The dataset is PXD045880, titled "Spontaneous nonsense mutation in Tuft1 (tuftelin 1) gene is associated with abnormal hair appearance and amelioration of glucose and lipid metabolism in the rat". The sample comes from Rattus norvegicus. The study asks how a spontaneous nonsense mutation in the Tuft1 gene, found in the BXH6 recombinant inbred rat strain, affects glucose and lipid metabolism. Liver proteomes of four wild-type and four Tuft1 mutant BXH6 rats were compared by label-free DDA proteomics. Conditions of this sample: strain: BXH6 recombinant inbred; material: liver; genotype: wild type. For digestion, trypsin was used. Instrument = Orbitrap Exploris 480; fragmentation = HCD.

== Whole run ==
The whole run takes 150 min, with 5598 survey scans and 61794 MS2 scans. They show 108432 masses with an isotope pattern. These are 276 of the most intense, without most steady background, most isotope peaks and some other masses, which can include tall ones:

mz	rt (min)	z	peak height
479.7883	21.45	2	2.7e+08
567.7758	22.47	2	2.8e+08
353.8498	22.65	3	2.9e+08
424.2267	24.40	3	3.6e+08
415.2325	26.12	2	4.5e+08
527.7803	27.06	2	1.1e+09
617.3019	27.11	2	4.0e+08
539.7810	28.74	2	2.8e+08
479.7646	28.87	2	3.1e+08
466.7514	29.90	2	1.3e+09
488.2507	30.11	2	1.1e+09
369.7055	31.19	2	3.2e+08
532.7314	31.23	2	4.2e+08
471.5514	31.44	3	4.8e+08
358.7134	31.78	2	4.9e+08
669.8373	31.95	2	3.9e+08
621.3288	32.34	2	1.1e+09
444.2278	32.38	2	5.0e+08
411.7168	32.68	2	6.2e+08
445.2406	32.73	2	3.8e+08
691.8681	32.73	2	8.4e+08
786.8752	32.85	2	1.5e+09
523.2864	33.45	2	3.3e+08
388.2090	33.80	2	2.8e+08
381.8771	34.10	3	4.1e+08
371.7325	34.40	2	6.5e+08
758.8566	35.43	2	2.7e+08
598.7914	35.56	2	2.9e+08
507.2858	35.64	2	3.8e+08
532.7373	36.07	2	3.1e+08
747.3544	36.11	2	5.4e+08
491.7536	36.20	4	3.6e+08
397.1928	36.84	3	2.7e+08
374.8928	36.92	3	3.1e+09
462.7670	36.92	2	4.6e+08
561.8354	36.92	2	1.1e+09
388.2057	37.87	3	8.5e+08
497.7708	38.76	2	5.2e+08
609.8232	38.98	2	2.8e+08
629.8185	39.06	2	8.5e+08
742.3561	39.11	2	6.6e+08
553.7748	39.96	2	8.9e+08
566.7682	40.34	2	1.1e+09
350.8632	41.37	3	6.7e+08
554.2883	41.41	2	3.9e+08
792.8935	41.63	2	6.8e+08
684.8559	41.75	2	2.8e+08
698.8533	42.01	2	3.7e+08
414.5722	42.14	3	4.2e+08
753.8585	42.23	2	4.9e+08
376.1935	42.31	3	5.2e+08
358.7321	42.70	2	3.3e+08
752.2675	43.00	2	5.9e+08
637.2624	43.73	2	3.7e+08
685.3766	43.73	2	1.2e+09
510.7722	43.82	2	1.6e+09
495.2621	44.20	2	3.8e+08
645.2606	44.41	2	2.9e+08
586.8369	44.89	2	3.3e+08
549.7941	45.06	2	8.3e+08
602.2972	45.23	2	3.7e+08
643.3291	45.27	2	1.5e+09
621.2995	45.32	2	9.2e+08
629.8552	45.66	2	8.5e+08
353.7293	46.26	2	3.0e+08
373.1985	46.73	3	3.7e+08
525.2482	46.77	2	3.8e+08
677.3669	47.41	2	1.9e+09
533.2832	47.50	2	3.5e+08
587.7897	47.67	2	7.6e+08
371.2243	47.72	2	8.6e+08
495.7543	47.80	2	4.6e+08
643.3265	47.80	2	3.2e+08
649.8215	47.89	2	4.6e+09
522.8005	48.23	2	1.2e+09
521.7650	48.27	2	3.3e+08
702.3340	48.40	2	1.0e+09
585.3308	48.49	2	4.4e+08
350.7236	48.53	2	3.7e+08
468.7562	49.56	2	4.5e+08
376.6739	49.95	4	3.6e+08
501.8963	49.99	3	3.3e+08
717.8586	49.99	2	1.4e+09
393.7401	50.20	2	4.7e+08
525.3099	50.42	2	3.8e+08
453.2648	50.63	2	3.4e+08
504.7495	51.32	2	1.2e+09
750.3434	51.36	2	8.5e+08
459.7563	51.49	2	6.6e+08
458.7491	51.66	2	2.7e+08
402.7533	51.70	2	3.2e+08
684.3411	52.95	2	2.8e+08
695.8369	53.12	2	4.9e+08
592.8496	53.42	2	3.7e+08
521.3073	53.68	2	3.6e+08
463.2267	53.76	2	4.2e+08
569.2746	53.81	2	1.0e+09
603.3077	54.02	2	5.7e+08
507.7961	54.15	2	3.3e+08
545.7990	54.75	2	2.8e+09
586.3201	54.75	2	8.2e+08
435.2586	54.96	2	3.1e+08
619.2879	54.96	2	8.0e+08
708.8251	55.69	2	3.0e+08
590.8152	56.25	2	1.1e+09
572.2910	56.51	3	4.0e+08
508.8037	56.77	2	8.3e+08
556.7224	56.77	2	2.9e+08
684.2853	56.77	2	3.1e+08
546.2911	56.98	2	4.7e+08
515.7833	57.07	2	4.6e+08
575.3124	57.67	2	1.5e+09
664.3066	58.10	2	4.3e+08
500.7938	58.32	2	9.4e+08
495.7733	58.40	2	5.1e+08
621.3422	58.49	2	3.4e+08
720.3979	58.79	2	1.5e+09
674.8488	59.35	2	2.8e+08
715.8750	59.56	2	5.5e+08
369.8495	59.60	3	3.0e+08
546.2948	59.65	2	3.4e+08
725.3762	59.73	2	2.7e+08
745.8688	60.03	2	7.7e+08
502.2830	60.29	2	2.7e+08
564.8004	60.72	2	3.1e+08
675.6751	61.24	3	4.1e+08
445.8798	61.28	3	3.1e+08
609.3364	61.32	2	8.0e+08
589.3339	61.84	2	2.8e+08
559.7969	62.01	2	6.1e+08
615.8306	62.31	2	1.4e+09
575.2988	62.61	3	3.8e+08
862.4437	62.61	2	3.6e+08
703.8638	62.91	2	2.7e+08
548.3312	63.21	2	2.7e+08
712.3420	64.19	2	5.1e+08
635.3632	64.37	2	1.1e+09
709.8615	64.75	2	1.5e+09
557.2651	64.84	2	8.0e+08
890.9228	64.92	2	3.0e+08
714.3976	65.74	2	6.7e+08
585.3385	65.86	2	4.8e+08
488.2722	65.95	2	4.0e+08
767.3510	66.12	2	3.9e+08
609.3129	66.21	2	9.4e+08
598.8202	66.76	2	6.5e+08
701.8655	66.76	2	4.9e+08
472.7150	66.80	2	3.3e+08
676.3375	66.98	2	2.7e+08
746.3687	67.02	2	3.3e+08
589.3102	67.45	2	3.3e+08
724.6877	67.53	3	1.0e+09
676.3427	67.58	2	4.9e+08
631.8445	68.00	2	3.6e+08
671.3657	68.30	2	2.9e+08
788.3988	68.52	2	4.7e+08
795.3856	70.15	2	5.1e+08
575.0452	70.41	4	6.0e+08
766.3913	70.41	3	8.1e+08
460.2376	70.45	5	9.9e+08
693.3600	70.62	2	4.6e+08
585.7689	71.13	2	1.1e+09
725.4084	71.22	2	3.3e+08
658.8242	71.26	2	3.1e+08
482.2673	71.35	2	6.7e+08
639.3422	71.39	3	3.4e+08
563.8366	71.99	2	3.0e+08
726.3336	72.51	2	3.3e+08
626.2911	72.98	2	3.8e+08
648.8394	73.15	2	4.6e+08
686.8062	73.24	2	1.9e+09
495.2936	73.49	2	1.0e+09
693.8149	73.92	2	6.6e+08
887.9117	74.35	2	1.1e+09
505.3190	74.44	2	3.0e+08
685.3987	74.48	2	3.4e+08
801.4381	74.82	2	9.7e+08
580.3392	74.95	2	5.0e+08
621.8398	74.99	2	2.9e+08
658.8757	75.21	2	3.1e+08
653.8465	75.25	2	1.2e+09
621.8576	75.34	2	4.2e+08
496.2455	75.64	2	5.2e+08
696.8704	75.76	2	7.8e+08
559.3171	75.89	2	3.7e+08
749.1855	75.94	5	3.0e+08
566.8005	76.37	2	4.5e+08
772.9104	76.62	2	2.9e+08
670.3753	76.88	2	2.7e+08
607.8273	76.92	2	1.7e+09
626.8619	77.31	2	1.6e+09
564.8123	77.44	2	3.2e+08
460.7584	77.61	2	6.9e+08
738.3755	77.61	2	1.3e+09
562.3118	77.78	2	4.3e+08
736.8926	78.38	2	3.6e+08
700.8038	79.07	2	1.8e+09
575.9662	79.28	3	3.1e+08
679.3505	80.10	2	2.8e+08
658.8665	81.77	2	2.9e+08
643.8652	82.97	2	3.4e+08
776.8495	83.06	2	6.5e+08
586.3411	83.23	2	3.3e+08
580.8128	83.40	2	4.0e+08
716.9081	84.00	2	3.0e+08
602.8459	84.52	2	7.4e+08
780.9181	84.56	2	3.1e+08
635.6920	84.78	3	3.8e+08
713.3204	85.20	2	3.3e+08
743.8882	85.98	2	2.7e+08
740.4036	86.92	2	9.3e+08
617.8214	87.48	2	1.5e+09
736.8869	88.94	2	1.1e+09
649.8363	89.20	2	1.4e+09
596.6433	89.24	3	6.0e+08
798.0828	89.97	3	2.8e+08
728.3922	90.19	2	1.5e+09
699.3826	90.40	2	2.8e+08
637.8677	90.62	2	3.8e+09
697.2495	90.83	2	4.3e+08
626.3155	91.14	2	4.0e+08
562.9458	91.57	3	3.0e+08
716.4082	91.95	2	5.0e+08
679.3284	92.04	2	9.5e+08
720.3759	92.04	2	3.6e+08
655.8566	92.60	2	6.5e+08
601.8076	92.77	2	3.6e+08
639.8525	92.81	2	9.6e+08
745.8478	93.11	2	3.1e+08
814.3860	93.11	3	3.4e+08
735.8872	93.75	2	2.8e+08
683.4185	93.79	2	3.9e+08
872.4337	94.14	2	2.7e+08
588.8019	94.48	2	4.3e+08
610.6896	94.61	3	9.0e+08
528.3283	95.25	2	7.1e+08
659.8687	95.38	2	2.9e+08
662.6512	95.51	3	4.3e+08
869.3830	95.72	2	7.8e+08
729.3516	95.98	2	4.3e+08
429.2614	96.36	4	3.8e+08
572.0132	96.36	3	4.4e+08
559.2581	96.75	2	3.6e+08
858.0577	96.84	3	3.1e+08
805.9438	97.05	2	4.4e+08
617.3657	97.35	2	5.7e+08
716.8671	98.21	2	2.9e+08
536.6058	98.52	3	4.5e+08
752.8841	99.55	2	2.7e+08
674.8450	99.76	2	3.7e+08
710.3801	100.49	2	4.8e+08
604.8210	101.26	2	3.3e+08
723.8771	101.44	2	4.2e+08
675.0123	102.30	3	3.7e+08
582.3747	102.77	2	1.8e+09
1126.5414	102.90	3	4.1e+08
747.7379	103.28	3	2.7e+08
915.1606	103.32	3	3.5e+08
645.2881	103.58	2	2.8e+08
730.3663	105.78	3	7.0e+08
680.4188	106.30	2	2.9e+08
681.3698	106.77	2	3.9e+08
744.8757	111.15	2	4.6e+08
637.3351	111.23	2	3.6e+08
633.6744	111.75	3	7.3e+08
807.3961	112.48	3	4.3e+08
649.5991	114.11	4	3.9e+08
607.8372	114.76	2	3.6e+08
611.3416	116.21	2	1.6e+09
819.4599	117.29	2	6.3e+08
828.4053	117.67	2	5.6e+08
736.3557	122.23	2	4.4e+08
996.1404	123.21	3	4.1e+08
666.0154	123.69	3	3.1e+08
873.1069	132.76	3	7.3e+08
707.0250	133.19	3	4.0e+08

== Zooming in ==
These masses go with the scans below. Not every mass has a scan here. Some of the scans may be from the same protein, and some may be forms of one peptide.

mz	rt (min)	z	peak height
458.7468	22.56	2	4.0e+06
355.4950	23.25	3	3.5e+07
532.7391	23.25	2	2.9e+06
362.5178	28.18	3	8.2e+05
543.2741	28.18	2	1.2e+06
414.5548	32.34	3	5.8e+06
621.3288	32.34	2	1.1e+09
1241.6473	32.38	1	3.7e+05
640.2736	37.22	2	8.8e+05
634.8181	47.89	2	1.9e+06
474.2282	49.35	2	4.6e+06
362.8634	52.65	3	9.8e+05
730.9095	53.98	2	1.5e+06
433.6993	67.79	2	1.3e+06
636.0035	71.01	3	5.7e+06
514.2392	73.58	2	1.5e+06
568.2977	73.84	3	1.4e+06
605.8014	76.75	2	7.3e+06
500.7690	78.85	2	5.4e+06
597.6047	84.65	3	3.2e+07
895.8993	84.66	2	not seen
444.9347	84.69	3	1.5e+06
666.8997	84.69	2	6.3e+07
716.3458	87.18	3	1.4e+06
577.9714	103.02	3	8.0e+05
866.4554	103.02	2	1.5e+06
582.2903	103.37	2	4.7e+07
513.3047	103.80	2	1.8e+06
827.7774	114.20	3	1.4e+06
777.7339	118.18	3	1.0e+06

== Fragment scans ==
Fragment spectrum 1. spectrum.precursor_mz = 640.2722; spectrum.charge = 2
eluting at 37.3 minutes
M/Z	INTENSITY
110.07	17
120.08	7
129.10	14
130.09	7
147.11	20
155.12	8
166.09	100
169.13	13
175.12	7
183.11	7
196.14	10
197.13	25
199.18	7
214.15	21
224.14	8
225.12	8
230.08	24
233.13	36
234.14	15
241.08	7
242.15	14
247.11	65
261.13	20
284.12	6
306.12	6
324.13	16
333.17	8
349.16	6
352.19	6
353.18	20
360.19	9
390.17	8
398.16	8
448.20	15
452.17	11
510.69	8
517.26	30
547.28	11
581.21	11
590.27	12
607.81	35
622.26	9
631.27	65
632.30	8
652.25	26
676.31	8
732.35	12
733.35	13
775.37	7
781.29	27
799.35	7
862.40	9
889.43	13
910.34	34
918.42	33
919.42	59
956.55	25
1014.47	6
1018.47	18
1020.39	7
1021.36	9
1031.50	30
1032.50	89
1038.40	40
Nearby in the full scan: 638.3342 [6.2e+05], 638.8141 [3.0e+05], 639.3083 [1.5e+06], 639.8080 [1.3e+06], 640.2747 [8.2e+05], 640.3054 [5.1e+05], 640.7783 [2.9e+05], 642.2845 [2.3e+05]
Candidates, best first:
- QLQEEAEQC(mmts)R (99%)
From: FYVE and coiled-coil domain-containing protein 1 (Fyco1, D3Z9D2)
Interpreted peaks:
| m/z | ion |
|---|---|
| 175.12 | y1 |
| 214.15 | a2 |
| 224.14 | b2-H2O |
| 225.12 | b2-NH3 |
| 242.15 | b2 |
| 352.19 | b3-H2O |
| 353.18 | b3-NH3 |
| 452.17 | y3 |
| 510.69 | y8-H2O^2 |
| 581.21 | y4 |
| 631.27 | parent-H2O^2 |
| 652.25 | y5 |
| 781.29 | y6 |
| 910.34 | y7 |
| 1020.39 | y8-H2O |
| 1021.36 | y8-NH3 |
| 1038.40 | y8 |

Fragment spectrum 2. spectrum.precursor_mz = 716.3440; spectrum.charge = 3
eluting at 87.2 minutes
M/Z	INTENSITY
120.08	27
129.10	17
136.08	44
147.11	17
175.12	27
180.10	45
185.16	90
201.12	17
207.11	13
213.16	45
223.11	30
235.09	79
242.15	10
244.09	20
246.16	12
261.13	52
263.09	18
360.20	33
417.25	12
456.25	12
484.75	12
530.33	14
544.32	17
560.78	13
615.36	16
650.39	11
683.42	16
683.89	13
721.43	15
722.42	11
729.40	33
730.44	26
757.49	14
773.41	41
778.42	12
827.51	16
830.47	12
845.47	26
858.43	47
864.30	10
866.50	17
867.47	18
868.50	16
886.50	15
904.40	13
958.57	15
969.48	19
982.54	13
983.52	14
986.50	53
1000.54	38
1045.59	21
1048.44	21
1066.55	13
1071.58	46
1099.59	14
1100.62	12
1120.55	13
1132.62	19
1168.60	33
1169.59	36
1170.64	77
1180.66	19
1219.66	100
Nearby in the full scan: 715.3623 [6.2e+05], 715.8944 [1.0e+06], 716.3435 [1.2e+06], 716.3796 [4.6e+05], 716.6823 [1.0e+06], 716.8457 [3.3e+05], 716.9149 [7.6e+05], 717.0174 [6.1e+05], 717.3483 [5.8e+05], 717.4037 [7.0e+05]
Candidates, best first:
- ISDQC(mmts)PSSLAIQENANALAR (99%)
From: Fructose-bisphosphate aldolase B (Aldob, P00884)
Interpreted peaks:
| m/z | ion |
|---|---|
| 175.12 | y1 |
| 201.12 | b2 |
| 246.16 | y2 |
| 456.25 | int. PSSLA |
| 484.75 | y9-H2O^2 |
| 544.32 | y5 |
| 615.36 | y6 |
| 729.40 | y7 |
| 969.48 | y9-NH3 |
| 986.50 | y9 |
| 1048.44 | b10 |
| 1099.59 | y10 |

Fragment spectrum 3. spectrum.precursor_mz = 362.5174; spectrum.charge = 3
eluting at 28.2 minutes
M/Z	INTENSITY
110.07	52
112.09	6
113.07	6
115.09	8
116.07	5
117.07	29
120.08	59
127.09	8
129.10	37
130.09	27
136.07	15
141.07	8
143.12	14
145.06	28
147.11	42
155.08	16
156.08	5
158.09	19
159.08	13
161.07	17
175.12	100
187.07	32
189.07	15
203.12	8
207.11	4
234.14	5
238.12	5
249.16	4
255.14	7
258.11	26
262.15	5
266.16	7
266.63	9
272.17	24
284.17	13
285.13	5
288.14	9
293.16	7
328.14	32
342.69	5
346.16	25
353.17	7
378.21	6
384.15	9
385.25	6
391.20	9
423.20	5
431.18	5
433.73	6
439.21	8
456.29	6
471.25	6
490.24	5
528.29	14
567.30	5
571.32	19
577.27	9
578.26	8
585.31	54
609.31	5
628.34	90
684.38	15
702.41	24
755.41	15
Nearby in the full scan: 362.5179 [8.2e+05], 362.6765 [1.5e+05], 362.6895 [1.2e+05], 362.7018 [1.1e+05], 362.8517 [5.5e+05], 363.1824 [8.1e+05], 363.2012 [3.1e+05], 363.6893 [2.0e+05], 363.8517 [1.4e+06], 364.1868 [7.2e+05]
Candidates, best first:
- GSGEAVGPFHK (99%)
From: Vasopressin V1a receptor (Avpr1a, P30560)
Interpreted peaks:
| m/z | ion |
|---|---|
| 110.07 | imm H |
| 117.07 | a2 |
| 120.08 | imm F |
| 129.10 | y1-H2O |
| 130.09 | y1-NH3 |
| 145.06 | b2 |
| 147.11 | y1 |
| 258.11 | int. GEA |
| 266.16 | y2-H2O |
| 284.17 | y2 |
| 293.16 | y5^2 |
| 342.69 | y6^2 |
| 378.21 | y7^2 |
| 384.15 | b5-H2O |
| 433.73 | y8-H2O^2 |
| 439.21 | int. GPFH |
| 471.25 | y9^2 |
| 528.29 | y4 |
| 585.31 | y5 |
| 684.38 | y6 |
| 755.41 | y7 |

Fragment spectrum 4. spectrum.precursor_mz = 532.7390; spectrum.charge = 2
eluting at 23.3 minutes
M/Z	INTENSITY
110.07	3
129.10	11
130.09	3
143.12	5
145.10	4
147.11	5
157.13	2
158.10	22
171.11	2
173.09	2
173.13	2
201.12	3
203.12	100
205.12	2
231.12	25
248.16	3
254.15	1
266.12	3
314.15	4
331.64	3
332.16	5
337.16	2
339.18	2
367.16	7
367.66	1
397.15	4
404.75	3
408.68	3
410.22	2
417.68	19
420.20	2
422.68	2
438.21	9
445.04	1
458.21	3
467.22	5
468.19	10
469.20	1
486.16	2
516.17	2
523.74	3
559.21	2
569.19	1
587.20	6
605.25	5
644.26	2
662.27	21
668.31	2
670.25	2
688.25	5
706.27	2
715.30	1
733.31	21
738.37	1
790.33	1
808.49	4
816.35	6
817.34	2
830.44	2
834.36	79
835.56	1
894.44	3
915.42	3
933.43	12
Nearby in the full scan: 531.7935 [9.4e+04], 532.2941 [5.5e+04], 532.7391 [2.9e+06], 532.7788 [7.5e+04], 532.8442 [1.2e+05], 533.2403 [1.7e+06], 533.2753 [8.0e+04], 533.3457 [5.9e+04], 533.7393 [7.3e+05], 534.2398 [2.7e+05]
Candidates, best first:
- MVTAGHAC(mmts)TK (99%)
From: a variant or close relative of Fructose-bisphosphate aldolase B (Aldob, P00884)
Interpreted peaks:
| m/z | ion |
|---|---|
| 110.07 | imm H |
| 129.10 | y1-H2O |
| 130.09 | y1-NH3 |
| 145.10 | int. TA-CO |
| 147.11 | y1 |
| 173.09 | int. TA |
| 173.13 | int. VT-CO |
| 201.12 | int. VT |
| 203.12 | a2 |
| 231.12 | b2 |
| 248.16 | y2 |
| 266.12 | int. AGH |
| 314.15 | b3-H2O |
| 331.64 | y6^2 |
| 332.16 | b3 |
| 337.16 | int. AGHA |
| 367.16 | y7^2 |
| 397.15 | y3 |
| 408.68 | y8-H2O^2 |
| 417.68 | y8^2 |
| 458.21 | y9-H2O^2 |
| 467.22 | y9^2 |
| 468.19 | y4 |
| 523.74 | parent-H2O^2 |
| 605.25 | y5 |
| 644.26 | y6-H2O |
| 662.27 | y6 |
| 668.31 | b7 |
| 715.30 | y7-H2O |
| 733.31 | y7 |
| 816.35 | y8-H2O |
| 817.34 | y8-NH3 |
| 834.36 | y8 |
| 915.42 | y9-H2O |
| 933.43 | y9 |

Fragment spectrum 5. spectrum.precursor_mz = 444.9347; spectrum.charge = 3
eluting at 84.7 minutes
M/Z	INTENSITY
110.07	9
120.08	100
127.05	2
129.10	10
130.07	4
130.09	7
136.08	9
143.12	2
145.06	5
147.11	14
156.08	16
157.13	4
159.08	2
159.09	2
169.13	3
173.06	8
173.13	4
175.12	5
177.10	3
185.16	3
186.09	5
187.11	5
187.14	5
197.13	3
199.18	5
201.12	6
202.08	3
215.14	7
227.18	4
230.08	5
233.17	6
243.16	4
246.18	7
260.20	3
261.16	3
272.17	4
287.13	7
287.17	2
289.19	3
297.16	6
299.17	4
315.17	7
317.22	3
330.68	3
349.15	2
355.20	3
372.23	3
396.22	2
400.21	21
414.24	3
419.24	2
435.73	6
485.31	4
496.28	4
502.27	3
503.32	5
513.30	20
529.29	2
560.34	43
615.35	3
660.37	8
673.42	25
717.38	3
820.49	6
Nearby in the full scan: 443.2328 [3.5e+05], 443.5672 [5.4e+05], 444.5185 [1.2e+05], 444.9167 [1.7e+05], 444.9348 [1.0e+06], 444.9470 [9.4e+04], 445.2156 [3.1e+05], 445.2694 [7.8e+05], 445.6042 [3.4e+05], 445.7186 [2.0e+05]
Candidates, best first:
- LTGQIFLGGSIVK (99%)
From: Methanethiol oxidase (Selenbp1, Q8VIF7)
Interpreted peaks:
| m/z | ion |
|---|---|
| 120.08 | imm F |
| 127.05 | int. GS-H2O |
| 129.10 | y1-H2O |
| 130.09 | y1-NH3 |
| 145.06 | int. GS |
| 147.11 | y1 |
| 159.08 | int. TG |
| 173.13 | int. SI-CO |
| 186.09 | int. GQ |
| 187.14 | a2 |
| 197.13 | b2-H2O |
| 201.12 | int. SI |
| 202.08 | int. GGS |
| 215.14 | b2 |
| 233.17 | int. IF-CO |
| 243.16 | y5-H2O^2 |
| 246.18 | y2 |
| 261.16 | int. IF |
| 287.13 | int. TGQ |
| 299.17 | int. GQI |
| 315.17 | int. LGGS |
| 372.23 | a4 |
| 400.21 | b4 |
| 485.31 | y5-H2O |
| 496.28 | b5-NH3 |
| 503.32 | y5 |
| 513.30 | b5 |
| 560.34 | y6 |
| 660.37 | b6 |
| 673.42 | y7 |
| 820.49 | y8 |

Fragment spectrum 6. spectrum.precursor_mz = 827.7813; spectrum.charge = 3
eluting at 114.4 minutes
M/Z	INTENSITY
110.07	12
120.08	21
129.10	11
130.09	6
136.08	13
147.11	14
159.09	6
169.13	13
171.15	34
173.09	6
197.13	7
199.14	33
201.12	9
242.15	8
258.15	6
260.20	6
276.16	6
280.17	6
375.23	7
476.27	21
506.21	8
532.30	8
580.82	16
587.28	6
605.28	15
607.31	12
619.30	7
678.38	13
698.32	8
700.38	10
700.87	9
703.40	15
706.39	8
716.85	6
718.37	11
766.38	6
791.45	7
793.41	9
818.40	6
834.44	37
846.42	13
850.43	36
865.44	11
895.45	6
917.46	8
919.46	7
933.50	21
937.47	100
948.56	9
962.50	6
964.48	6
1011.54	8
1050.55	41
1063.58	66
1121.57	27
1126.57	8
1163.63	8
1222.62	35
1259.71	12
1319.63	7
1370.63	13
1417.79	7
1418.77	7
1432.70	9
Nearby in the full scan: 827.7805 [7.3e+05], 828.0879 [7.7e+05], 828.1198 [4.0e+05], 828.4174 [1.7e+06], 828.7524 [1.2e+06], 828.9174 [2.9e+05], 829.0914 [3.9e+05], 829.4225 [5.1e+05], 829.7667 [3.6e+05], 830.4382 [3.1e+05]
Candidates, best first:
- VVVTIHGEIDPVTGMVMNLTDLK (99%)
From: 6-pyruvoyl tetrahydrobiopterin synthase (Pts, P27213)
Interpreted peaks:
| m/z | ion |
|---|---|
| 110.07 | imm H |
| 129.10 | y1-H2O |
| 130.09 | y1-NH3 |
| 147.11 | y1 |
| 169.13 | int. PV-CO |
| 171.15 | a2 |
| 197.13 | int. PV |
| 199.14 | b2 |
| 201.12 | int. VT |
| 258.15 | int. VTG |
| 260.20 | y2 |
| 375.23 | y3 |
| 476.27 | y4 |
| 532.30 | b10^2 |
| 580.82 | b11^2 |
| 700.38 | b14-H2O^2 |
| 700.87 | y13-H2O^2 |
| 703.40 | y6 |
| 834.44 | y7 |
| 933.50 | y8 |
| 948.56 | b9 |
| 1063.58 | b10 |
| 1121.57 | y10 |
| 1222.62 | y11 |
| 1259.71 | b12 |
| 1417.79 | b14 |

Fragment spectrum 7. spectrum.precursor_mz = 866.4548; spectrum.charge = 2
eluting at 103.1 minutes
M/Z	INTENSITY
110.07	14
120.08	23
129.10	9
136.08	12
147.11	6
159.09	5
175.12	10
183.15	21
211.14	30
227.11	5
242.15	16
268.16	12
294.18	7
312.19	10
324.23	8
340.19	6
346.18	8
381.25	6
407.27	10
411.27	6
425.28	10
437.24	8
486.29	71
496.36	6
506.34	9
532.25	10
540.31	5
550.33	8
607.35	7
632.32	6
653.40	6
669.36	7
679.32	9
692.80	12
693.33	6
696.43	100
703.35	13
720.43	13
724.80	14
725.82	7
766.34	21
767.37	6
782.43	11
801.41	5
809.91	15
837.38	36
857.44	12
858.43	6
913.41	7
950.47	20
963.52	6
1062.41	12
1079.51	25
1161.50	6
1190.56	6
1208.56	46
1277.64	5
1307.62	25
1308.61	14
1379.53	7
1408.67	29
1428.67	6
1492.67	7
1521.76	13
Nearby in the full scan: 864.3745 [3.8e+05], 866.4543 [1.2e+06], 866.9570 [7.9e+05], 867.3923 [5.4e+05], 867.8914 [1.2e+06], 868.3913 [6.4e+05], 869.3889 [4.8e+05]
Candidates, best first:
- LPLTVEEIASFGEGNR (99%)
From: FYVE and coiled-coil domain-containing protein 1 (Fyco1, D3Z9D2)
Interpreted peaks:
| m/z | ion |
|---|---|
| 120.08 | imm F |
| 175.12 | y1 |
| 183.15 | a2 |
| 211.14 | b2 |
| 294.18 | int. PLT-H2O |
| 312.19 | int. PLT |
| 324.23 | b3 |
| 346.18 | y3 |
| 407.27 | b4-H2O |
| 425.28 | b4 |
| 506.34 | b5-H2O |
| 532.25 | y5 |
| 679.32 | y6 |
| 766.34 | y7 |
| 782.43 | b7 |
| 809.91 | y15^2 |
| 837.38 | y8 |
| 857.44 | parent-H2O^2 |
| 950.47 | y9 |
| 1079.51 | y10 |
| 1208.56 | y11 |
| 1307.62 | y12 |
| 1408.67 | y13 |
| 1521.76 | y14 |

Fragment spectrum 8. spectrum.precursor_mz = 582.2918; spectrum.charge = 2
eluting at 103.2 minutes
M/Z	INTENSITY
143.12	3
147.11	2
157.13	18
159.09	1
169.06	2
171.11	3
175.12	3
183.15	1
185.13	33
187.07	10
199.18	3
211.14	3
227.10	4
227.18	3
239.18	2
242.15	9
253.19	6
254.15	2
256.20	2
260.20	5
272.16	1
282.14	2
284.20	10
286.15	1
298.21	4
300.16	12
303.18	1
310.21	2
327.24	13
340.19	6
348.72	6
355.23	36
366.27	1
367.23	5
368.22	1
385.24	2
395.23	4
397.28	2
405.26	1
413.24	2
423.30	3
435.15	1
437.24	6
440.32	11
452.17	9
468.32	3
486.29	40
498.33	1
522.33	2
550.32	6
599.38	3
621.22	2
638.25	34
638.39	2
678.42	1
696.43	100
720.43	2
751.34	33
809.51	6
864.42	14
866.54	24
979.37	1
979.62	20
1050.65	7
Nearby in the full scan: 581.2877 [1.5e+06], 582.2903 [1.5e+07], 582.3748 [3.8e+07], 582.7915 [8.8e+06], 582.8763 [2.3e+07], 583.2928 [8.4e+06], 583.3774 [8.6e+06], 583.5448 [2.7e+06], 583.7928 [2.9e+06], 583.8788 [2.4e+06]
Candidates, best first:
- EGLLLWC(mmts)QR (99%)
From: Alpha-actinin-4 (Actn4, Q9QXQ0) (or a close relative)
Interpreted peaks:
| m/z | ion |
|---|---|
| 159.09 | imm W |
| 169.06 | b2-H2O |
| 175.12 | y1 |
| 187.07 | b2 |
| 272.16 | a3 |
| 282.14 | b3-H2O |
| 284.20 | int. GLL |
| 286.15 | y2-NH3 |
| 300.16 | b3 |
| 303.18 | y2 |
| 385.24 | a4 |
| 395.23 | b4-H2O |
| 397.28 | int. GLLL |
| 413.24 | b4 |
| 435.15 | y3-NH3 |
| 452.17 | y3 |
| 621.22 | y4-NH3 |
| 638.25 | y4 |
| 751.34 | y5 |
| 864.42 | y6 |
Probably mixed in: IALGIPLPEIK, 2+, precursor 582.37. Ions: y1 147.11, b2 185.13, y2 260.20, b3 298.21, b4 355.23, b5 468.32, y4 486.29, y5 599.38, y6 696.43, y7 809.51, y8 866.54, y9 979.62, y10 1050.65

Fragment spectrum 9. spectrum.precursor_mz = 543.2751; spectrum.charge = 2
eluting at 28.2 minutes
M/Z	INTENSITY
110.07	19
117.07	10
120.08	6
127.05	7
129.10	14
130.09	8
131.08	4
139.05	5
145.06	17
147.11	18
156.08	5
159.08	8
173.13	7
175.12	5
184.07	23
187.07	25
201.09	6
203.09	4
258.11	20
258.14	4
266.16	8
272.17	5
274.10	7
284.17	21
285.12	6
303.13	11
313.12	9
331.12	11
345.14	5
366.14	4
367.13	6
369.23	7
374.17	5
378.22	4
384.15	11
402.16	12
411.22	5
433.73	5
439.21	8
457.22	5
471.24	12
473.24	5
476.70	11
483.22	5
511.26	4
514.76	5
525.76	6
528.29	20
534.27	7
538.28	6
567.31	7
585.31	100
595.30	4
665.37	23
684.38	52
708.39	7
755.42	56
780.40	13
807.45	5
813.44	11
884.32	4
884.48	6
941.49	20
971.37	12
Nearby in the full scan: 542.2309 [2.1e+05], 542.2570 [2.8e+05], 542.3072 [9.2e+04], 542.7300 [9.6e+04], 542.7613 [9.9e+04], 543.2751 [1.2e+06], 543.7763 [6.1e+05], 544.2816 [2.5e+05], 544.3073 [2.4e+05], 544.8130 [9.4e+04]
The same neutral mass as scan 3, at another charge and at about the same time. Shared peaks include scan 3's y1, y2, y4, y5, y6, y7, y7^2 and y9^2.
Candidates, best first:
- GSGEAVGPFHK (99%)
From: Vasopressin V1a receptor (Avpr1a, P30560)
Interpreted peaks:
| m/z | ion |
|---|---|
| 110.07 | imm H |
| 117.07 | a2 |
| 120.08 | imm F |
| 127.05 | b2-H2O |
| 129.10 | y1-H2O |
| 130.09 | y1-NH3 |
| 145.06 | b2 |
| 147.11 | y1 |
| 159.08 | int. GE-CO |
| 184.07 | b3-H2O |
| 187.07 | int. GE |
| 201.09 | int. EA |
| 258.11 | int. GEA |
| 266.16 | y2-H2O |
| 274.10 | int. SGE |
| 284.17 | y2 |
| 303.13 | a4 |
| 313.12 | b4-H2O |
| 331.12 | b4 |
| 345.14 | int. SGEA |
| 374.17 | a5 |
| 378.22 | y7^2 |
| 384.15 | b5-H2O |
| 402.16 | b5 |
| 433.73 | y8-H2O^2 |
| 439.21 | int. GPFH |
| 471.24 | y9^2 |
| 483.22 | b6-H2O |
| 514.76 | y10^2 |
| 528.29 | y4 |
| 534.27 | parent-H2O^2 |
| 585.31 | y5 |
| 684.38 | y6 |
| 755.42 | y7 |
| 941.49 | y9 |

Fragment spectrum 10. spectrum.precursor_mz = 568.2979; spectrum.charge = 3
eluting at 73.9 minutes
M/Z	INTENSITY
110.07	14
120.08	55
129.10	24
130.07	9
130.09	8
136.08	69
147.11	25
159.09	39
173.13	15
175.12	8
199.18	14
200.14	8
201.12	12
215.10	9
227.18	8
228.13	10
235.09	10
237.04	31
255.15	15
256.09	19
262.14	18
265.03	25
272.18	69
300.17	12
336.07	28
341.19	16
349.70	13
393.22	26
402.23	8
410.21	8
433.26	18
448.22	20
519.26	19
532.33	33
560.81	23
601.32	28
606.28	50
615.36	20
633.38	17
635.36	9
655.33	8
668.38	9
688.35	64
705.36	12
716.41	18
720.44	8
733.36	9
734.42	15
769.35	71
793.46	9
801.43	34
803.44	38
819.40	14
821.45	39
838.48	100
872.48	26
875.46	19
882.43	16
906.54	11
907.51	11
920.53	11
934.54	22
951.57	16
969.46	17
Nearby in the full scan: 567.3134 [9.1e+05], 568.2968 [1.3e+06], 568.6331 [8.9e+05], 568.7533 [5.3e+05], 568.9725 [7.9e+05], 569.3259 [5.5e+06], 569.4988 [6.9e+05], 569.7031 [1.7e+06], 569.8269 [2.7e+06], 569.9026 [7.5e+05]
Candidates, best first:
- RLYVTTSLYSAWDK (99%)
From: Methanethiol oxidase (Selenbp1, Q8VIF7)
Interpreted peaks:
| m/z | ion |
|---|---|
| 129.10 | y1-H2O |
| 130.09 | y1-NH3 |
| 136.08 | imm Y |
| 147.11 | y1 |
| 159.09 | imm W |
| 262.14 | y2 |
| 402.23 | b7-H2O^2 |
| 433.26 | b3 |
| 448.22 | y3 |
| 519.26 | y4 |
| 532.33 | b4 |
| 606.28 | y5 |
| 615.36 | b5-H2O |
| 633.38 | b5 |
| 716.41 | b6-H2O |
| 734.42 | b6 |
| 769.35 | y6 |
| 793.46 | a7 |
| 803.44 | b7-H2O |
| 821.45 | b7 |
| 882.43 | y7 |
| 906.54 | a8 |
| 934.54 | b8 |
| 969.46 | y8 |
Probably mixed in: DC(mmts)ALSPDELK, 2+, precursor 568.75. Ions: b2 265.03, b3 336.07, y5 601.32, y6 688.35, y7 801.43, y8 872.48

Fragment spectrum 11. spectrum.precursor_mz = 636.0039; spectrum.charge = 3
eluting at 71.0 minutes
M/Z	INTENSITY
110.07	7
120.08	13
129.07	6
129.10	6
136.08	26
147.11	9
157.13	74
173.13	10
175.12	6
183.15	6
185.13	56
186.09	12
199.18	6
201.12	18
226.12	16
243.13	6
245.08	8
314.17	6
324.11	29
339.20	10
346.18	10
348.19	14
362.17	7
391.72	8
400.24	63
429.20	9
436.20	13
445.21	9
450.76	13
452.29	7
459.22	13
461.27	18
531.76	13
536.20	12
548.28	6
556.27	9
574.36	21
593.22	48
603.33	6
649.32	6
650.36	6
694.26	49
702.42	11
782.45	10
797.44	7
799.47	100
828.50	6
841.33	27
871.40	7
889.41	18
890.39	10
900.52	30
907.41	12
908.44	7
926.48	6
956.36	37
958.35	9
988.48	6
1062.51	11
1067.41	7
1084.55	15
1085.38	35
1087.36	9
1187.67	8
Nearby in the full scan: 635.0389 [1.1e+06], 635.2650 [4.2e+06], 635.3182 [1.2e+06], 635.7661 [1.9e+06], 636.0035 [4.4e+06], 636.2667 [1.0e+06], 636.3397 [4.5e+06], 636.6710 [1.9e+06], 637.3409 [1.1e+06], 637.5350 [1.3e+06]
Candidates, best first:
- LSGSNPYTSVTPQIINSK (99%)
From: Alpha-actinin-4 (Actn4, Q9QXQ0)
Interpreted peaks:
| m/z | ion |
|---|---|
| 129.10 | y1-H2O |
| 136.08 | imm Y |
| 147.11 | y1 |
| 173.13 | a2 |
| 201.12 | b2 |
| 339.20 | int. PQI |
| 348.19 | y3 |
| 362.17 | int. PYT |
| 391.72 | y7-NH3^2 |
| 400.24 | y7^2 |
| 450.76 | y8^2 |
| 452.29 | int. PQII |
| 459.22 | b5 |
| 461.27 | y4 |
| 548.28 | int. PYTSV |
| 556.27 | b6 |
| 574.36 | y5 |
| 649.32 | int. PYTSVT |
| 799.47 | y7 |
| 889.41 | b9-H2O |
| 890.39 | b9-NH3 |
| 900.52 | y8 |
| 907.41 | b9 |
| 988.48 | b10-H2O |
| 1187.67 | y11 |

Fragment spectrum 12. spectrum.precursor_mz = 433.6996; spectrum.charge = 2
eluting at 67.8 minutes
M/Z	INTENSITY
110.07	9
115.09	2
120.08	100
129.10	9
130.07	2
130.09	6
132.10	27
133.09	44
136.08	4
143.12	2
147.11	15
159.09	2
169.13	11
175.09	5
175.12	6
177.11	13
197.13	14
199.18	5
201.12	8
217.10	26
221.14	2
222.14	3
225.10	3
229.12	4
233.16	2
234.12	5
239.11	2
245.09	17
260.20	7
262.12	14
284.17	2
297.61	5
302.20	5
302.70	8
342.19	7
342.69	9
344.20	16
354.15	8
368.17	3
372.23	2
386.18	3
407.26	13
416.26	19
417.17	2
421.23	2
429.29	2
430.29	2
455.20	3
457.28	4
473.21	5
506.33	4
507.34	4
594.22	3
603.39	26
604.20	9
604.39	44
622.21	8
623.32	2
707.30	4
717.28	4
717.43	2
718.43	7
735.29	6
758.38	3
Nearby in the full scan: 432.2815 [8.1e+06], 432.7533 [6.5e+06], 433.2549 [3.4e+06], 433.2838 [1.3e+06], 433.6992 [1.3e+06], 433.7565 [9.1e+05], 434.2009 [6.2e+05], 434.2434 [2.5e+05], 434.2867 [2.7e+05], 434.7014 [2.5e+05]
Candidates, best first:
- FTHSC(mmts)LL (95%)
From: Asparaginyl-tRNA synthetase (Nars2, A0A8I6A5J1)
Interpreted peaks:
| m/z | ion |
|---|---|
| 110.07 | imm H |
| 120.08 | imm F |
| 132.10 | y1 |
| 368.17 | b3-H2O |
| 386.18 | b3 |
| 455.20 | b4-H2O |
| 473.21 | b4 |
| 594.22 | a5 |
| 604.20 | b5-H2O |
| 622.21 | b5 |
| 707.30 | a6 |
| 717.28 | b6-H2O |
| 735.29 | b6 |

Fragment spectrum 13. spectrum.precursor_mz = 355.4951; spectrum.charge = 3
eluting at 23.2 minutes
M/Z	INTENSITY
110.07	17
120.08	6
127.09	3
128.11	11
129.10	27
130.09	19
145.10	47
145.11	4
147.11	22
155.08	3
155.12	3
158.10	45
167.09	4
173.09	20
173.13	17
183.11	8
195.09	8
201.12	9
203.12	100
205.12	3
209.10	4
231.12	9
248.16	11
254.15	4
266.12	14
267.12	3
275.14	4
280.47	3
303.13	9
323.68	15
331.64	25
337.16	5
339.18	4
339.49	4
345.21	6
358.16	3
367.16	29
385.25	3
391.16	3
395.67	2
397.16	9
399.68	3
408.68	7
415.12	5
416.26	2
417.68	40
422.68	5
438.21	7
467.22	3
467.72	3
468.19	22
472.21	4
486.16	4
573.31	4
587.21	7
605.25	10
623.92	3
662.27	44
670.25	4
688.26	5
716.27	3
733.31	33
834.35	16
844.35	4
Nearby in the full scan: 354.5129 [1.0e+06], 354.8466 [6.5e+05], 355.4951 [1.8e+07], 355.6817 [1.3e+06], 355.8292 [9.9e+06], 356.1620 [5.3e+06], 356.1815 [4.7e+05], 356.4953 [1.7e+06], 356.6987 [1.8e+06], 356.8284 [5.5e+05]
Same neutral mass as scan 4, in a different charge state and at about the same time. Recurring here: that scan's y5, y6, y6^2, y7, y7^2, y8, y8^2 and y9^2.
Candidates, best first:
- MVTAGHAC(mmts)TK (99%)
From: a variant or close relative of Fructose-bisphosphate aldolase B (Aldob, P00884)
Interpreted peaks:
| m/z | ion |
|---|---|
| 110.07 | imm H |
| 129.10 | y1-H2O |
| 130.09 | y1-NH3 |
| 145.10 | int. TA-CO |
| 147.11 | y1 |
| 155.08 | int. TA-H2O |
| 167.09 | int. GH-CO |
| 173.09 | int. TA |
| 173.13 | int. VT-CO |
| 183.11 | int. VT-H2O |
| 195.09 | int. GH |
| 201.12 | int. VT |
| 203.12 | a2 |
| 209.10 | int. HA |
| 231.12 | b2 |
| 248.16 | y2 |
| 266.12 | int. AGH |
| 303.13 | y5^2 |
| 331.64 | y6^2 |
| 337.16 | int. AGHA |
| 358.16 | y7-H2O^2 |
| 367.16 | y7^2 |
| 397.16 | y3 |
| 408.68 | y8-H2O^2 |
| 417.68 | y8^2 |
| 467.22 | y9^2 |
| 467.72 | y9^2+i |
| 468.19 | y4 |
| 605.25 | y5 |
| 662.27 | y6 |
| 733.31 | y7 |
| 834.35 | y8 |

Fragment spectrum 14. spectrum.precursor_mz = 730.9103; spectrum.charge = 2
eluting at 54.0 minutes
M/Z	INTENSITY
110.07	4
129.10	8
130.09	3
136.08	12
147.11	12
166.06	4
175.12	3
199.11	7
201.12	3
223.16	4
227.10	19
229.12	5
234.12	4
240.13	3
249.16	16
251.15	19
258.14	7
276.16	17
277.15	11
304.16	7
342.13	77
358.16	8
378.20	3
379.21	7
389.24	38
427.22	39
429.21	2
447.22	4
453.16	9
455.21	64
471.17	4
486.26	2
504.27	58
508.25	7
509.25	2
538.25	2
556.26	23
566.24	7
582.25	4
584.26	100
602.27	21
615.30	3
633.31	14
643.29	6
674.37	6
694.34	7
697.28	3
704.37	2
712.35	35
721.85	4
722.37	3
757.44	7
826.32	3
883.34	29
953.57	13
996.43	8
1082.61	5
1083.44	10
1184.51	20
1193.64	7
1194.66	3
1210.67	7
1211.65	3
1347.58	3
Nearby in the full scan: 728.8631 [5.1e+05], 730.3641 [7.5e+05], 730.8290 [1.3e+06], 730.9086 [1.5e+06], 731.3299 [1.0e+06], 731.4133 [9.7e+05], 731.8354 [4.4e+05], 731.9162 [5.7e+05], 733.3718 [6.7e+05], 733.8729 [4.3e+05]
Candidates, best first:
- LHQEPVPTDLALK (90%)
From: FYVE and coiled-coil domain-containing protein 1 (Fyco1, D3Z9D2)
Interpreted peaks:
| m/z | ion |
|---|---|
| 110.07 | imm H |
| 129.10 | y1-H2O |
| 130.09 | y1-NH3 |
| 147.11 | y1 |
| 223.16 | a2 |
| 251.15 | b2 |
| 379.21 | b3 |
| 508.25 | b4 |
| 509.25 | b9^2 |
| 674.37 | y12^2 |
| 704.37 | b6 |
| 757.44 | y7 |
| 953.57 | y9 |
| 1082.61 | y10 |
| 1193.64 | y11-NH3 |
| 1210.67 | y11 |

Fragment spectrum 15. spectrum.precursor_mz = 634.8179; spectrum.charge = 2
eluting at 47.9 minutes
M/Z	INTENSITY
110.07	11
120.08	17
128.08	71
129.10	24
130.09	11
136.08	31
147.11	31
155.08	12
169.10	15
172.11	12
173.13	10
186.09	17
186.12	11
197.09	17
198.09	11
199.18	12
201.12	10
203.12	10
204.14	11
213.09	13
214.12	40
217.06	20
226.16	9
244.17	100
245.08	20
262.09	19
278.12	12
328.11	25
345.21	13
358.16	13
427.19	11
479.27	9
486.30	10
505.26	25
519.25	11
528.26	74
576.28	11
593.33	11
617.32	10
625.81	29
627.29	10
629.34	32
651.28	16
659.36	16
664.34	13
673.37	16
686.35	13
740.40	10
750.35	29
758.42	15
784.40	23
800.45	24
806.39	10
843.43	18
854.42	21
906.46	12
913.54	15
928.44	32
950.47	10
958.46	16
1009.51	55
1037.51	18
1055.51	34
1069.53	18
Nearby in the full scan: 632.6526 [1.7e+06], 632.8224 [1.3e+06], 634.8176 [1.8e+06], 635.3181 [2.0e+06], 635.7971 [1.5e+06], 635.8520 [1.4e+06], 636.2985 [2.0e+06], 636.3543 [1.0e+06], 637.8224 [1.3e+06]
Candidates, best first:
- QASQNFTFTPK (99%)
From: Asparaginyl-tRNA synthetase (Nars2, A0A8I6A5J1)
Interpreted peaks:
| m/z | ion |
|---|---|
| 120.08 | imm F |
| 129.10 | y1-H2O |
| 130.09 | y1-NH3 |
| 147.11 | y1 |
| 172.11 | a2 |
| 226.16 | y2-H2O |
| 244.17 | y2 |
| 345.21 | y3 |
| 593.33 | y5 |
| 625.81 | parent-H2O^2 |
| 740.40 | y6 |
| 1069.53 | y9 |

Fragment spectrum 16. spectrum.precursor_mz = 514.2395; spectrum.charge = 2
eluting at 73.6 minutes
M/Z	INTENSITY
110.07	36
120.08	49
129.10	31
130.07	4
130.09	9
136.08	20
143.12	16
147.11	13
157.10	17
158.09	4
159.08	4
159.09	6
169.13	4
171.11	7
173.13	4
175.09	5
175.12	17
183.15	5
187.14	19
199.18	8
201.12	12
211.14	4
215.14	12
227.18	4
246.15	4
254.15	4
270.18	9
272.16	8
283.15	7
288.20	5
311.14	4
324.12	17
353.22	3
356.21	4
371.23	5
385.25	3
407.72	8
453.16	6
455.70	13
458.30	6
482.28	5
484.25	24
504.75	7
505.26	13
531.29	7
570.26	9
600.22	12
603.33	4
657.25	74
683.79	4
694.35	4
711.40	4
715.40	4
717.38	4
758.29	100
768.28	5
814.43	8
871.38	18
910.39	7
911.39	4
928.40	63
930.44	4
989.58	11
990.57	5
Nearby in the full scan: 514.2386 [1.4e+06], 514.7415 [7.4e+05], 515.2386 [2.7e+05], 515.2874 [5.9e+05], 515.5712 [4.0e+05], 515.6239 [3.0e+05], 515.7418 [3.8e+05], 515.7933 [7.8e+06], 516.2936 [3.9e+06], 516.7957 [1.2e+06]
Candidates, best first:
- VGLTGFEC(mmts)R (99%)
From: AN1-type zinc finger protein 6 (Zfand6, Q6DGF4)
Interpreted peaks:
| m/z | ion |
|---|---|
| 120.08 | imm F |
| 129.10 | a2 |
| 143.12 | int. GL-CO |
| 157.10 | b2 |
| 158.09 | y1-NH3 |
| 159.08 | int. TG |
| 171.11 | int. GL |
| 175.12 | y1 |
| 187.14 | int. LT-CO |
| 215.14 | int. LT |
| 254.15 | int. GLT-H2O |
| 270.18 | b3 |
| 272.16 | int. GLT |
| 324.12 | y2 |
| 353.22 | b4-H2O |
| 371.23 | b4 |
| 453.16 | y3 |
| 455.70 | y8-H2O^2 |
| 600.22 | y4 |
| 657.25 | y5 |
| 758.29 | y6 |
| 871.38 | y7 |
| 910.39 | y8-H2O |
| 928.40 | y8 |

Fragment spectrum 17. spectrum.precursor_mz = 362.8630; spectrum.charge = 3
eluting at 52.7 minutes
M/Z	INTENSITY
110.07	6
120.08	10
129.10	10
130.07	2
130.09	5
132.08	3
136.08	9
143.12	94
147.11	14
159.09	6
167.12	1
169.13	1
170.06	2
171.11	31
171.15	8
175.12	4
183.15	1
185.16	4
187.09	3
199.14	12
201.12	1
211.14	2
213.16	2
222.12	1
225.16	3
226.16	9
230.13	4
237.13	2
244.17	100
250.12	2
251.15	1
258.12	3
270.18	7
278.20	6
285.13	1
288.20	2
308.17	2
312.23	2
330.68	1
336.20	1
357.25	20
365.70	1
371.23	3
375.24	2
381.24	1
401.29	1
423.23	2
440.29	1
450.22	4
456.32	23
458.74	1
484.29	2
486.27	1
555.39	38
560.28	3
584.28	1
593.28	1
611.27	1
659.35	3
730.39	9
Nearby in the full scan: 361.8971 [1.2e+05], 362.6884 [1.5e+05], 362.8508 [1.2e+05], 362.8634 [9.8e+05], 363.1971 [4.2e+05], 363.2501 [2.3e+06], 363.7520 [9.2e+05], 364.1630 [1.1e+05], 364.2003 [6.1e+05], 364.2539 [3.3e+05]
Candidates, best first:
- VAWAVHFEK (99%)
From: Large subunit GTPase 1 homolog (Lsg1, Q5BJT6)
Interpreted peaks:
| m/z | ion |
|---|---|
| 110.07 | imm H |
| 120.08 | imm F |
| 129.10 | y1-H2O |
| 130.09 | y1-NH3 |
| 143.12 | a2 |
| 147.11 | y1 |
| 159.09 | imm W |
| 171.11 | b2 |
| 308.17 | int. AVH |
| 365.70 | y6^2 |
| 423.23 | y3 |
| 450.22 | y7-NH3^2 |
| 458.74 | y7^2 |
| 560.28 | y4 |
| 659.35 | y5 |
| 730.39 | y6 |
Probably mixed in: GLVVIPK, 2+, precursor 363.25. Ions: y2 244.17, b3 270.18, y3 357.25, y4 456.32, y5 555.39

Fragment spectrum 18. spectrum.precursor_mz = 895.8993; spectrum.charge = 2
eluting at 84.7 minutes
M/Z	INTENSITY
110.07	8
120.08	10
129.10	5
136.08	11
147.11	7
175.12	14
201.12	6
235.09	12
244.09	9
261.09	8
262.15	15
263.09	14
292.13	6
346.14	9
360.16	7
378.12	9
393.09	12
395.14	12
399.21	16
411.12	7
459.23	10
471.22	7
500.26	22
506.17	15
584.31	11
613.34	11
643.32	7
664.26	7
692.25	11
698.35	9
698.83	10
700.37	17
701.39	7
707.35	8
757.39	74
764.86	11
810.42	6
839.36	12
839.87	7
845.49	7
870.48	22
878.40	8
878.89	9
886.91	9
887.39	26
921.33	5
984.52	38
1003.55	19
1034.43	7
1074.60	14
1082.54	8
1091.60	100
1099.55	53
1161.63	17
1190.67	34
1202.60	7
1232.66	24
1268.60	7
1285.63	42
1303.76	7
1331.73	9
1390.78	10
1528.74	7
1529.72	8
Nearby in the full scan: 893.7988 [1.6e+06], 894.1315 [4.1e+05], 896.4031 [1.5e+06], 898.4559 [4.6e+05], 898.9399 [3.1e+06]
Candidates, best first:
- IC(mmts)DQWDNLGSLTHSR (99%)
From: Alpha-actinin-4 (Actn4, Q9QXQ0)
Interpreted peaks:
| m/z | ion |
|---|---|
| 110.07 | imm H |
| 175.12 | y1 |
| 201.12 | int. SL |
| 235.09 | a2 |
| 244.09 | int. DQ |
| 262.15 | y2 |
| 263.09 | b2 |
| 378.12 | b3 |
| 393.09 | int. C(mmts)DQ |
| 399.21 | y3 |
| 500.26 | y4 |
| 506.17 | b4 |
| 613.34 | y5 |
| 643.32 | y11^2 |
| 664.26 | a5 |
| 692.25 | b5 |
| 698.35 | y12-H2O^2 |
| 698.83 | y12-NH3^2 |
| 700.37 | y6 |
| 707.35 | y12^2 |
| 757.39 | y7 |
| 764.86 | y13^2 |
| 839.36 | y14^2 |
| 870.48 | y8 |
| 887.39 | parent-NH3^2 |
| 921.33 | b7 |
| 984.52 | y9 |
| 1082.54 | y10-NH3 |
| 1099.55 | y10 |
| 1268.60 | y11-NH3 |
| 1285.63 | y11 |
| 1528.74 | y13 |

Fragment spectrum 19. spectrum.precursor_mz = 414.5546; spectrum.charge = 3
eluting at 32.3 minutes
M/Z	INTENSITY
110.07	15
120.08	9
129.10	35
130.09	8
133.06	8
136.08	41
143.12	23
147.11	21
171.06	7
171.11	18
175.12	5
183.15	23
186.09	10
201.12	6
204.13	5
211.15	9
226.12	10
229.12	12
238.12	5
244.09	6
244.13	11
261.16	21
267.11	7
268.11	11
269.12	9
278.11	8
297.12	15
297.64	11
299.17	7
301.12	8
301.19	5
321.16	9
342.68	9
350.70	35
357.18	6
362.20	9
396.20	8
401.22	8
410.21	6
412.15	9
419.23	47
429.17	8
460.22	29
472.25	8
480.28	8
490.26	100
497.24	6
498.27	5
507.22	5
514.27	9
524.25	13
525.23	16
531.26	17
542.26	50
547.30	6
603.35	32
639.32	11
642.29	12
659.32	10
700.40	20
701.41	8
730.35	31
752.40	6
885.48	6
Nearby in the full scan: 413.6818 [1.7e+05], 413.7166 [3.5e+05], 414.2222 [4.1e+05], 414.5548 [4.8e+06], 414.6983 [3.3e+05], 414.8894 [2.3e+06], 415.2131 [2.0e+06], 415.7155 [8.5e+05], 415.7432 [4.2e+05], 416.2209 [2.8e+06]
Candidates, best first:
- LDQGGAPLAGTNK (99%)
From: Fructose-bisphosphate aldolase B (Aldob, P00884)
Interpreted peaks:
| m/z | ion |
|---|---|
| 129.10 | y1-H2O |
| 130.09 | y1-NH3 |
| 147.11 | y1 |
| 183.15 | int. PL-CO |
| 186.09 | int. QG |
| 201.12 | a2 |
| 211.15 | int. PL |
| 226.12 | int. GAP |
| 229.12 | b2 |
| 244.09 | int. DQ |
| 244.13 | y2-NH3 |
| 261.16 | y2 |
| 301.12 | int. DQG |
| 350.70 | y7^2 |
| 357.18 | b3 |
| 362.20 | y3 |
| 401.22 | y4-H2O |
| 419.23 | y4 |
| 472.25 | y5-H2O |
| 490.26 | y5 |
| 498.27 | y11-H2O^2 |
| 524.25 | b6-H2O |
| 525.23 | b6-NH3 |
| 542.26 | b6 |
| 603.35 | y6 |
| 639.32 | b7 |
| 700.40 | y7 |
| 752.40 | b8 |
| 885.48 | y10 |

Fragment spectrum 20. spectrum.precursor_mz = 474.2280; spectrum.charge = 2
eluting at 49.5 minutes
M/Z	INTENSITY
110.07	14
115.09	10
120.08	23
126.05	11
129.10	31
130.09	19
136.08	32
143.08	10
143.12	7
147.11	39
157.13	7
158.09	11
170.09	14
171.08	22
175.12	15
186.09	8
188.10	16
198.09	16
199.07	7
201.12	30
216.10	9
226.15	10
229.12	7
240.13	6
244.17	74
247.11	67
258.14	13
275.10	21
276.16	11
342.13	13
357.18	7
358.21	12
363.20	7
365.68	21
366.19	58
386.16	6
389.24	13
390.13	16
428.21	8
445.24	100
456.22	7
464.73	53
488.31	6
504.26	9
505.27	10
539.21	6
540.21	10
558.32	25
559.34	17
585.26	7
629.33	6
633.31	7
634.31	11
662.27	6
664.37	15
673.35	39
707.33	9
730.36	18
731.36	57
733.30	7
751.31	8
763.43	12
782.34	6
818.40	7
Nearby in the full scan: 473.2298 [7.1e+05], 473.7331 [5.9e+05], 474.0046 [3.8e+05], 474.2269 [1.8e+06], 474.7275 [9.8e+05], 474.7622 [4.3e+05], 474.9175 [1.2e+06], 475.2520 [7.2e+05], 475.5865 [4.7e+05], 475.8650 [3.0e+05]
Candidates, best first:
- (pyro)-QYDISNPK (99%)
From: Methanethiol oxidase (Selenbp1, Q8VIF7)
Interpreted peaks:
| m/z | ion |
|---|---|
| 129.10 | y1-H2O |
| 130.09 | y1-NH3 |
| 136.08 | imm Y |
| 147.11 | y1 |
| 226.15 | y2-H2O |
| 244.17 | y2 |
| 247.11 | a2 |
| 275.10 | b2 |
| 358.21 | y3 |
| 390.13 | b3 |
| 428.21 | y4-NH3 |
| 445.24 | y4 |
| 558.32 | y5 |
| 673.35 | y6 |
| 818.40 | y7-H2O |

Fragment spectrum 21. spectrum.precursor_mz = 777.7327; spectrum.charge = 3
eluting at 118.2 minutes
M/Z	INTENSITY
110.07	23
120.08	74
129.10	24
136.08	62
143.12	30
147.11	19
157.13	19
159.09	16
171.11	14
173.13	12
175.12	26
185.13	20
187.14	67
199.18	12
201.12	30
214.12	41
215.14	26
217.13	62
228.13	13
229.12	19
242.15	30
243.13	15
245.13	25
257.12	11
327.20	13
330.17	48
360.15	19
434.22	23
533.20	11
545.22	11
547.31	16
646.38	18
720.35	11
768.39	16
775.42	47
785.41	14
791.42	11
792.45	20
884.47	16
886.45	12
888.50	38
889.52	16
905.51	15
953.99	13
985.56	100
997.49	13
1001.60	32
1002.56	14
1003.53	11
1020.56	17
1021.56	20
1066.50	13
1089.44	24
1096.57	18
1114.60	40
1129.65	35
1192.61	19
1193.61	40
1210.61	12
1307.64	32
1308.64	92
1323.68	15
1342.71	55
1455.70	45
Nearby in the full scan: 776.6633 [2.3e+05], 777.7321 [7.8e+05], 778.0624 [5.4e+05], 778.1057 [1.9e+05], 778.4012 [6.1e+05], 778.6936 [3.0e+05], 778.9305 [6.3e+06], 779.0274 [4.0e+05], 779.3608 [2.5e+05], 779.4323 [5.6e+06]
Candidates, best first:
- ALENQC(mmts)QQQIQLIEVLSAEK (99%)
From: FYVE and coiled-coil domain-containing protein 1 (Fyco1, D3Z9D2)
Interpreted peaks:
| m/z | ion |
|---|---|
| 129.10 | y1-H2O |
| 147.11 | y1 |
| 157.13 | a2 |
| 185.13 | b2 |
| 330.17 | y3-NH3 |
| 434.22 | y4 |
| 547.31 | y5 |
| 646.38 | y6 |
| 775.42 | y7 |
| 888.50 | y8 |
| 1001.60 | y9 |
| 1089.44 | b9 |
| 1129.65 | y10 |

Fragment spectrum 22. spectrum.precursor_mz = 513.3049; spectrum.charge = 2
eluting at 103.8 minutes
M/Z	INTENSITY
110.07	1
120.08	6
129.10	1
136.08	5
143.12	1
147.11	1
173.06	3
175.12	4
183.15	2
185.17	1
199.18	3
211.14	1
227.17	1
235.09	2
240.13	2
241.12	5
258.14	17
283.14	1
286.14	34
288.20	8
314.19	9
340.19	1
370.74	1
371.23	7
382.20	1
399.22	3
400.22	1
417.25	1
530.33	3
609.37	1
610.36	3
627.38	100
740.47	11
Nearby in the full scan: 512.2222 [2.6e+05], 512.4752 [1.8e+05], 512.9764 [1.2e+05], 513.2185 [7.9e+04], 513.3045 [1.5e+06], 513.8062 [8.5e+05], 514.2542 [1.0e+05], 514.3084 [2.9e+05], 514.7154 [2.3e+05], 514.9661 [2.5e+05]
Candidates, best first:
- DGLIPLEIR (99%)
From: Methanethiol oxidase (Selenbp1, Q8VIF7)
Interpreted peaks:
| m/z | ion |
|---|---|
| 173.06 | b2 |
| 175.12 | y1 |
| 183.15 | int. IP-CO |
| 199.18 | int. LI-CO |
| 211.14 | int. IP |
| 227.17 | int. LI |
| 258.14 | a3 |
| 286.14 | b3 |
| 288.20 | y2 |
| 314.19 | y5^2 |
| 340.19 | int. PLE |
| 370.74 | y6^2 |
| 371.23 | a4 |
| 399.22 | b4 |
| 400.22 | y3-NH3 |
| 417.25 | y3 |
| 530.33 | y4 |
| 627.38 | y5 |
| 740.47 | y6 |

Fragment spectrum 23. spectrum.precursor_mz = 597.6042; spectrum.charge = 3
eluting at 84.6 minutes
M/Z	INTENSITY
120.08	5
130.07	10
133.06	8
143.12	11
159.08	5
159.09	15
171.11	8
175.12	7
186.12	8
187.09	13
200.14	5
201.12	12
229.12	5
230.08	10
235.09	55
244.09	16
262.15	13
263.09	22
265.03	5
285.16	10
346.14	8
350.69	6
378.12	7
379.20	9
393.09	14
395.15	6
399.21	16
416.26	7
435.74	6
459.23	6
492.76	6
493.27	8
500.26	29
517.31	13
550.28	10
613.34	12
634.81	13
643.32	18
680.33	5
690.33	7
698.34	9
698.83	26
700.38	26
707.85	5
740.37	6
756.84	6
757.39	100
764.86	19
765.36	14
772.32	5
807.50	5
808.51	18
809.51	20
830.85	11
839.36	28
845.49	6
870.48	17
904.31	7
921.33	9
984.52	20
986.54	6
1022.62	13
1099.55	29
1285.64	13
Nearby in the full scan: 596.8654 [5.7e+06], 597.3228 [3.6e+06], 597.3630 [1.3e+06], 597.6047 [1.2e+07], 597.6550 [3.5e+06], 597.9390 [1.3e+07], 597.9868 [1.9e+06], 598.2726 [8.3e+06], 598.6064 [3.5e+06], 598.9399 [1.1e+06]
Same neutral mass as scan 18, at another charge and at about the same time. The peaks in common include scan 18's y7, y8, y9, y10, y11, y11^2, y13^2 and y14^2.
Candidates, best first:
- IC(mmts)DQWDNLGSLTHSR (99%)
From: Alpha-actinin-4 (Actn4, Q9QXQ0)
Interpreted peaks:
| m/z | ion |
|---|---|
| 143.12 | int. LG-CO |
| 159.09 | imm W |
| 171.11 | int. LG |
| 175.12 | y1 |
| 201.12 | int. SL |
| 230.08 | int. DN |
| 235.09 | a2 |
| 244.09 | int. DQ |
| 262.15 | y2 |
| 263.09 | b2 |
| 265.03 | int. C(mmts)D |
| 285.16 | int. NLG |
| 350.69 | y6^2 |
| 378.12 | b3 |
| 379.20 | y7^2 |
| 399.21 | y3 |
| 435.74 | y8^2 |
| 492.76 | y9^2 |
| 500.26 | y4 |
| 550.28 | y10^2 |
| 613.34 | y5 |
| 634.81 | y11-NH3^2 |
| 643.32 | y11^2 |
| 698.34 | y12-H2O^2 |
| 698.83 | y12-NH3^2 |
| 700.38 | y6 |
| 740.37 | y7-NH3 |
| 757.39 | y7 |
| 764.86 | y13^2 |
| 830.85 | y14-NH3^2 |
| 839.36 | y14^2 |
| 870.48 | y8 |
| 904.31 | b7-NH3 |
| 921.33 | b7 |
| 984.52 | y9 |
| 1099.55 | y10 |
| 1285.64 | y11 |

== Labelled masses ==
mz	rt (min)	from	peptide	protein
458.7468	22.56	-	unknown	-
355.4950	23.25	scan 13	MVTAGHAC(mmts)TK	a variant or close relative of Aldob
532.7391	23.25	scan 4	MVTAGHAC(mmts)TK	a variant or close relative of Aldob
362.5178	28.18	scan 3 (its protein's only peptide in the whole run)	GSGEAVGPFHK	Avpr1a (rests on one peptide)
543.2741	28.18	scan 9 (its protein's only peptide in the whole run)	GSGEAVGPFHK	Avpr1a (rests on one peptide)
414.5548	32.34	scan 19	LDQGGAPLAGTNK	Aldob
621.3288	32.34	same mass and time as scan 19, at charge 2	LDQGGAPLAGTNK	Aldob
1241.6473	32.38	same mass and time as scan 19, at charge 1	LDQGGAPLAGTNK	Aldob
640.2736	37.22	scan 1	QLQEEAEQC(mmts)R	Fyco1
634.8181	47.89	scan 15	QASQNFTFTPK	Nars2
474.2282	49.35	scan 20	(pyro)-QYDISNPK	Selenbp1
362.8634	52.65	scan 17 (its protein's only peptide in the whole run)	VAWAVHFEK	Lsg1 (rests on one peptide)
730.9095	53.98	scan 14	LHQEPVPTDLALK	Fyco1
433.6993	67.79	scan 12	FTHSC(mmts)LL	Nars2
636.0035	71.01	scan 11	LSGSNPYTSVTPQIINSK	Actn4
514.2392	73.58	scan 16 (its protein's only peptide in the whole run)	VGLTGFEC(mmts)R	Zfand6 (rests on one peptide)
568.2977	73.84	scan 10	RLYVTTSLYSAWDK	Selenbp1
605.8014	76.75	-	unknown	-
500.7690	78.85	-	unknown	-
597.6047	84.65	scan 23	IC(mmts)DQWDNLGSLTHSR	Actn4
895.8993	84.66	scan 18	IC(mmts)DQWDNLGSLTHSR	Actn4
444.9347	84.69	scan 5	LTGQIFLGGSIVK	Selenbp1
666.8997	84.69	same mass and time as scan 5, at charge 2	LTGQIFLGGSIVK	Selenbp1
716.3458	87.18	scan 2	ISDQC(mmts)PSSLAIQENANALAR	Aldob
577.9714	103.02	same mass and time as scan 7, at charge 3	LPLTVEEIASFGEGNR	Fyco1
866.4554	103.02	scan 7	LPLTVEEIASFGEGNR	Fyco1
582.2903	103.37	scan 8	EGLLLWC(mmts)QR	Actn4 (or a close relative)
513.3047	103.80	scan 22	DGLIPLEIR	Selenbp1
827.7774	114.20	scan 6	VVVTIHGEIDPVTGMVMNLTDLK	Pts
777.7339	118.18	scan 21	ALENQC(mmts)QQQIQLIEVLSAEK	Fyco1

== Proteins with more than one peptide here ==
- Scans 1, 7, 14 and 21: 4 peptides of FYVE and coiled-coil domain-containing protein 1 (Fyco1, D3Z9D2). These scans cover residues 377-389, 689-698, 710-729 and 1323-1338 of its 1451 residues.
- Scans 2, 4, 13 and 19: 3 peptides of Fructose-bisphosphate aldolase B (Aldob, P00884) or of its close relatives.
- Scans 5, 10, 20 and 22: 4 peptides of Methanethiol oxidase (Selenbp1, Q8VIF7). These scans cover residues 246-254, 334-341, 345-357 and 398-411 of its 472 residues.
- Scans 8, 11, 18 and 23: 3 peptides of Alpha-actinin-4 (Actn4, Q9QXQ0). These scans cover residues 167-175, 498-512 and 605-622 of its 911 residues. 1 of the peptides could also come from a close relative.
- Scans 12 and 15: 2 peptides of Asparaginyl-tRNA synthetase (Nars2, A0A8I6A5J1). These scans cover residues 332-342 and 471-477 of its 477 residues.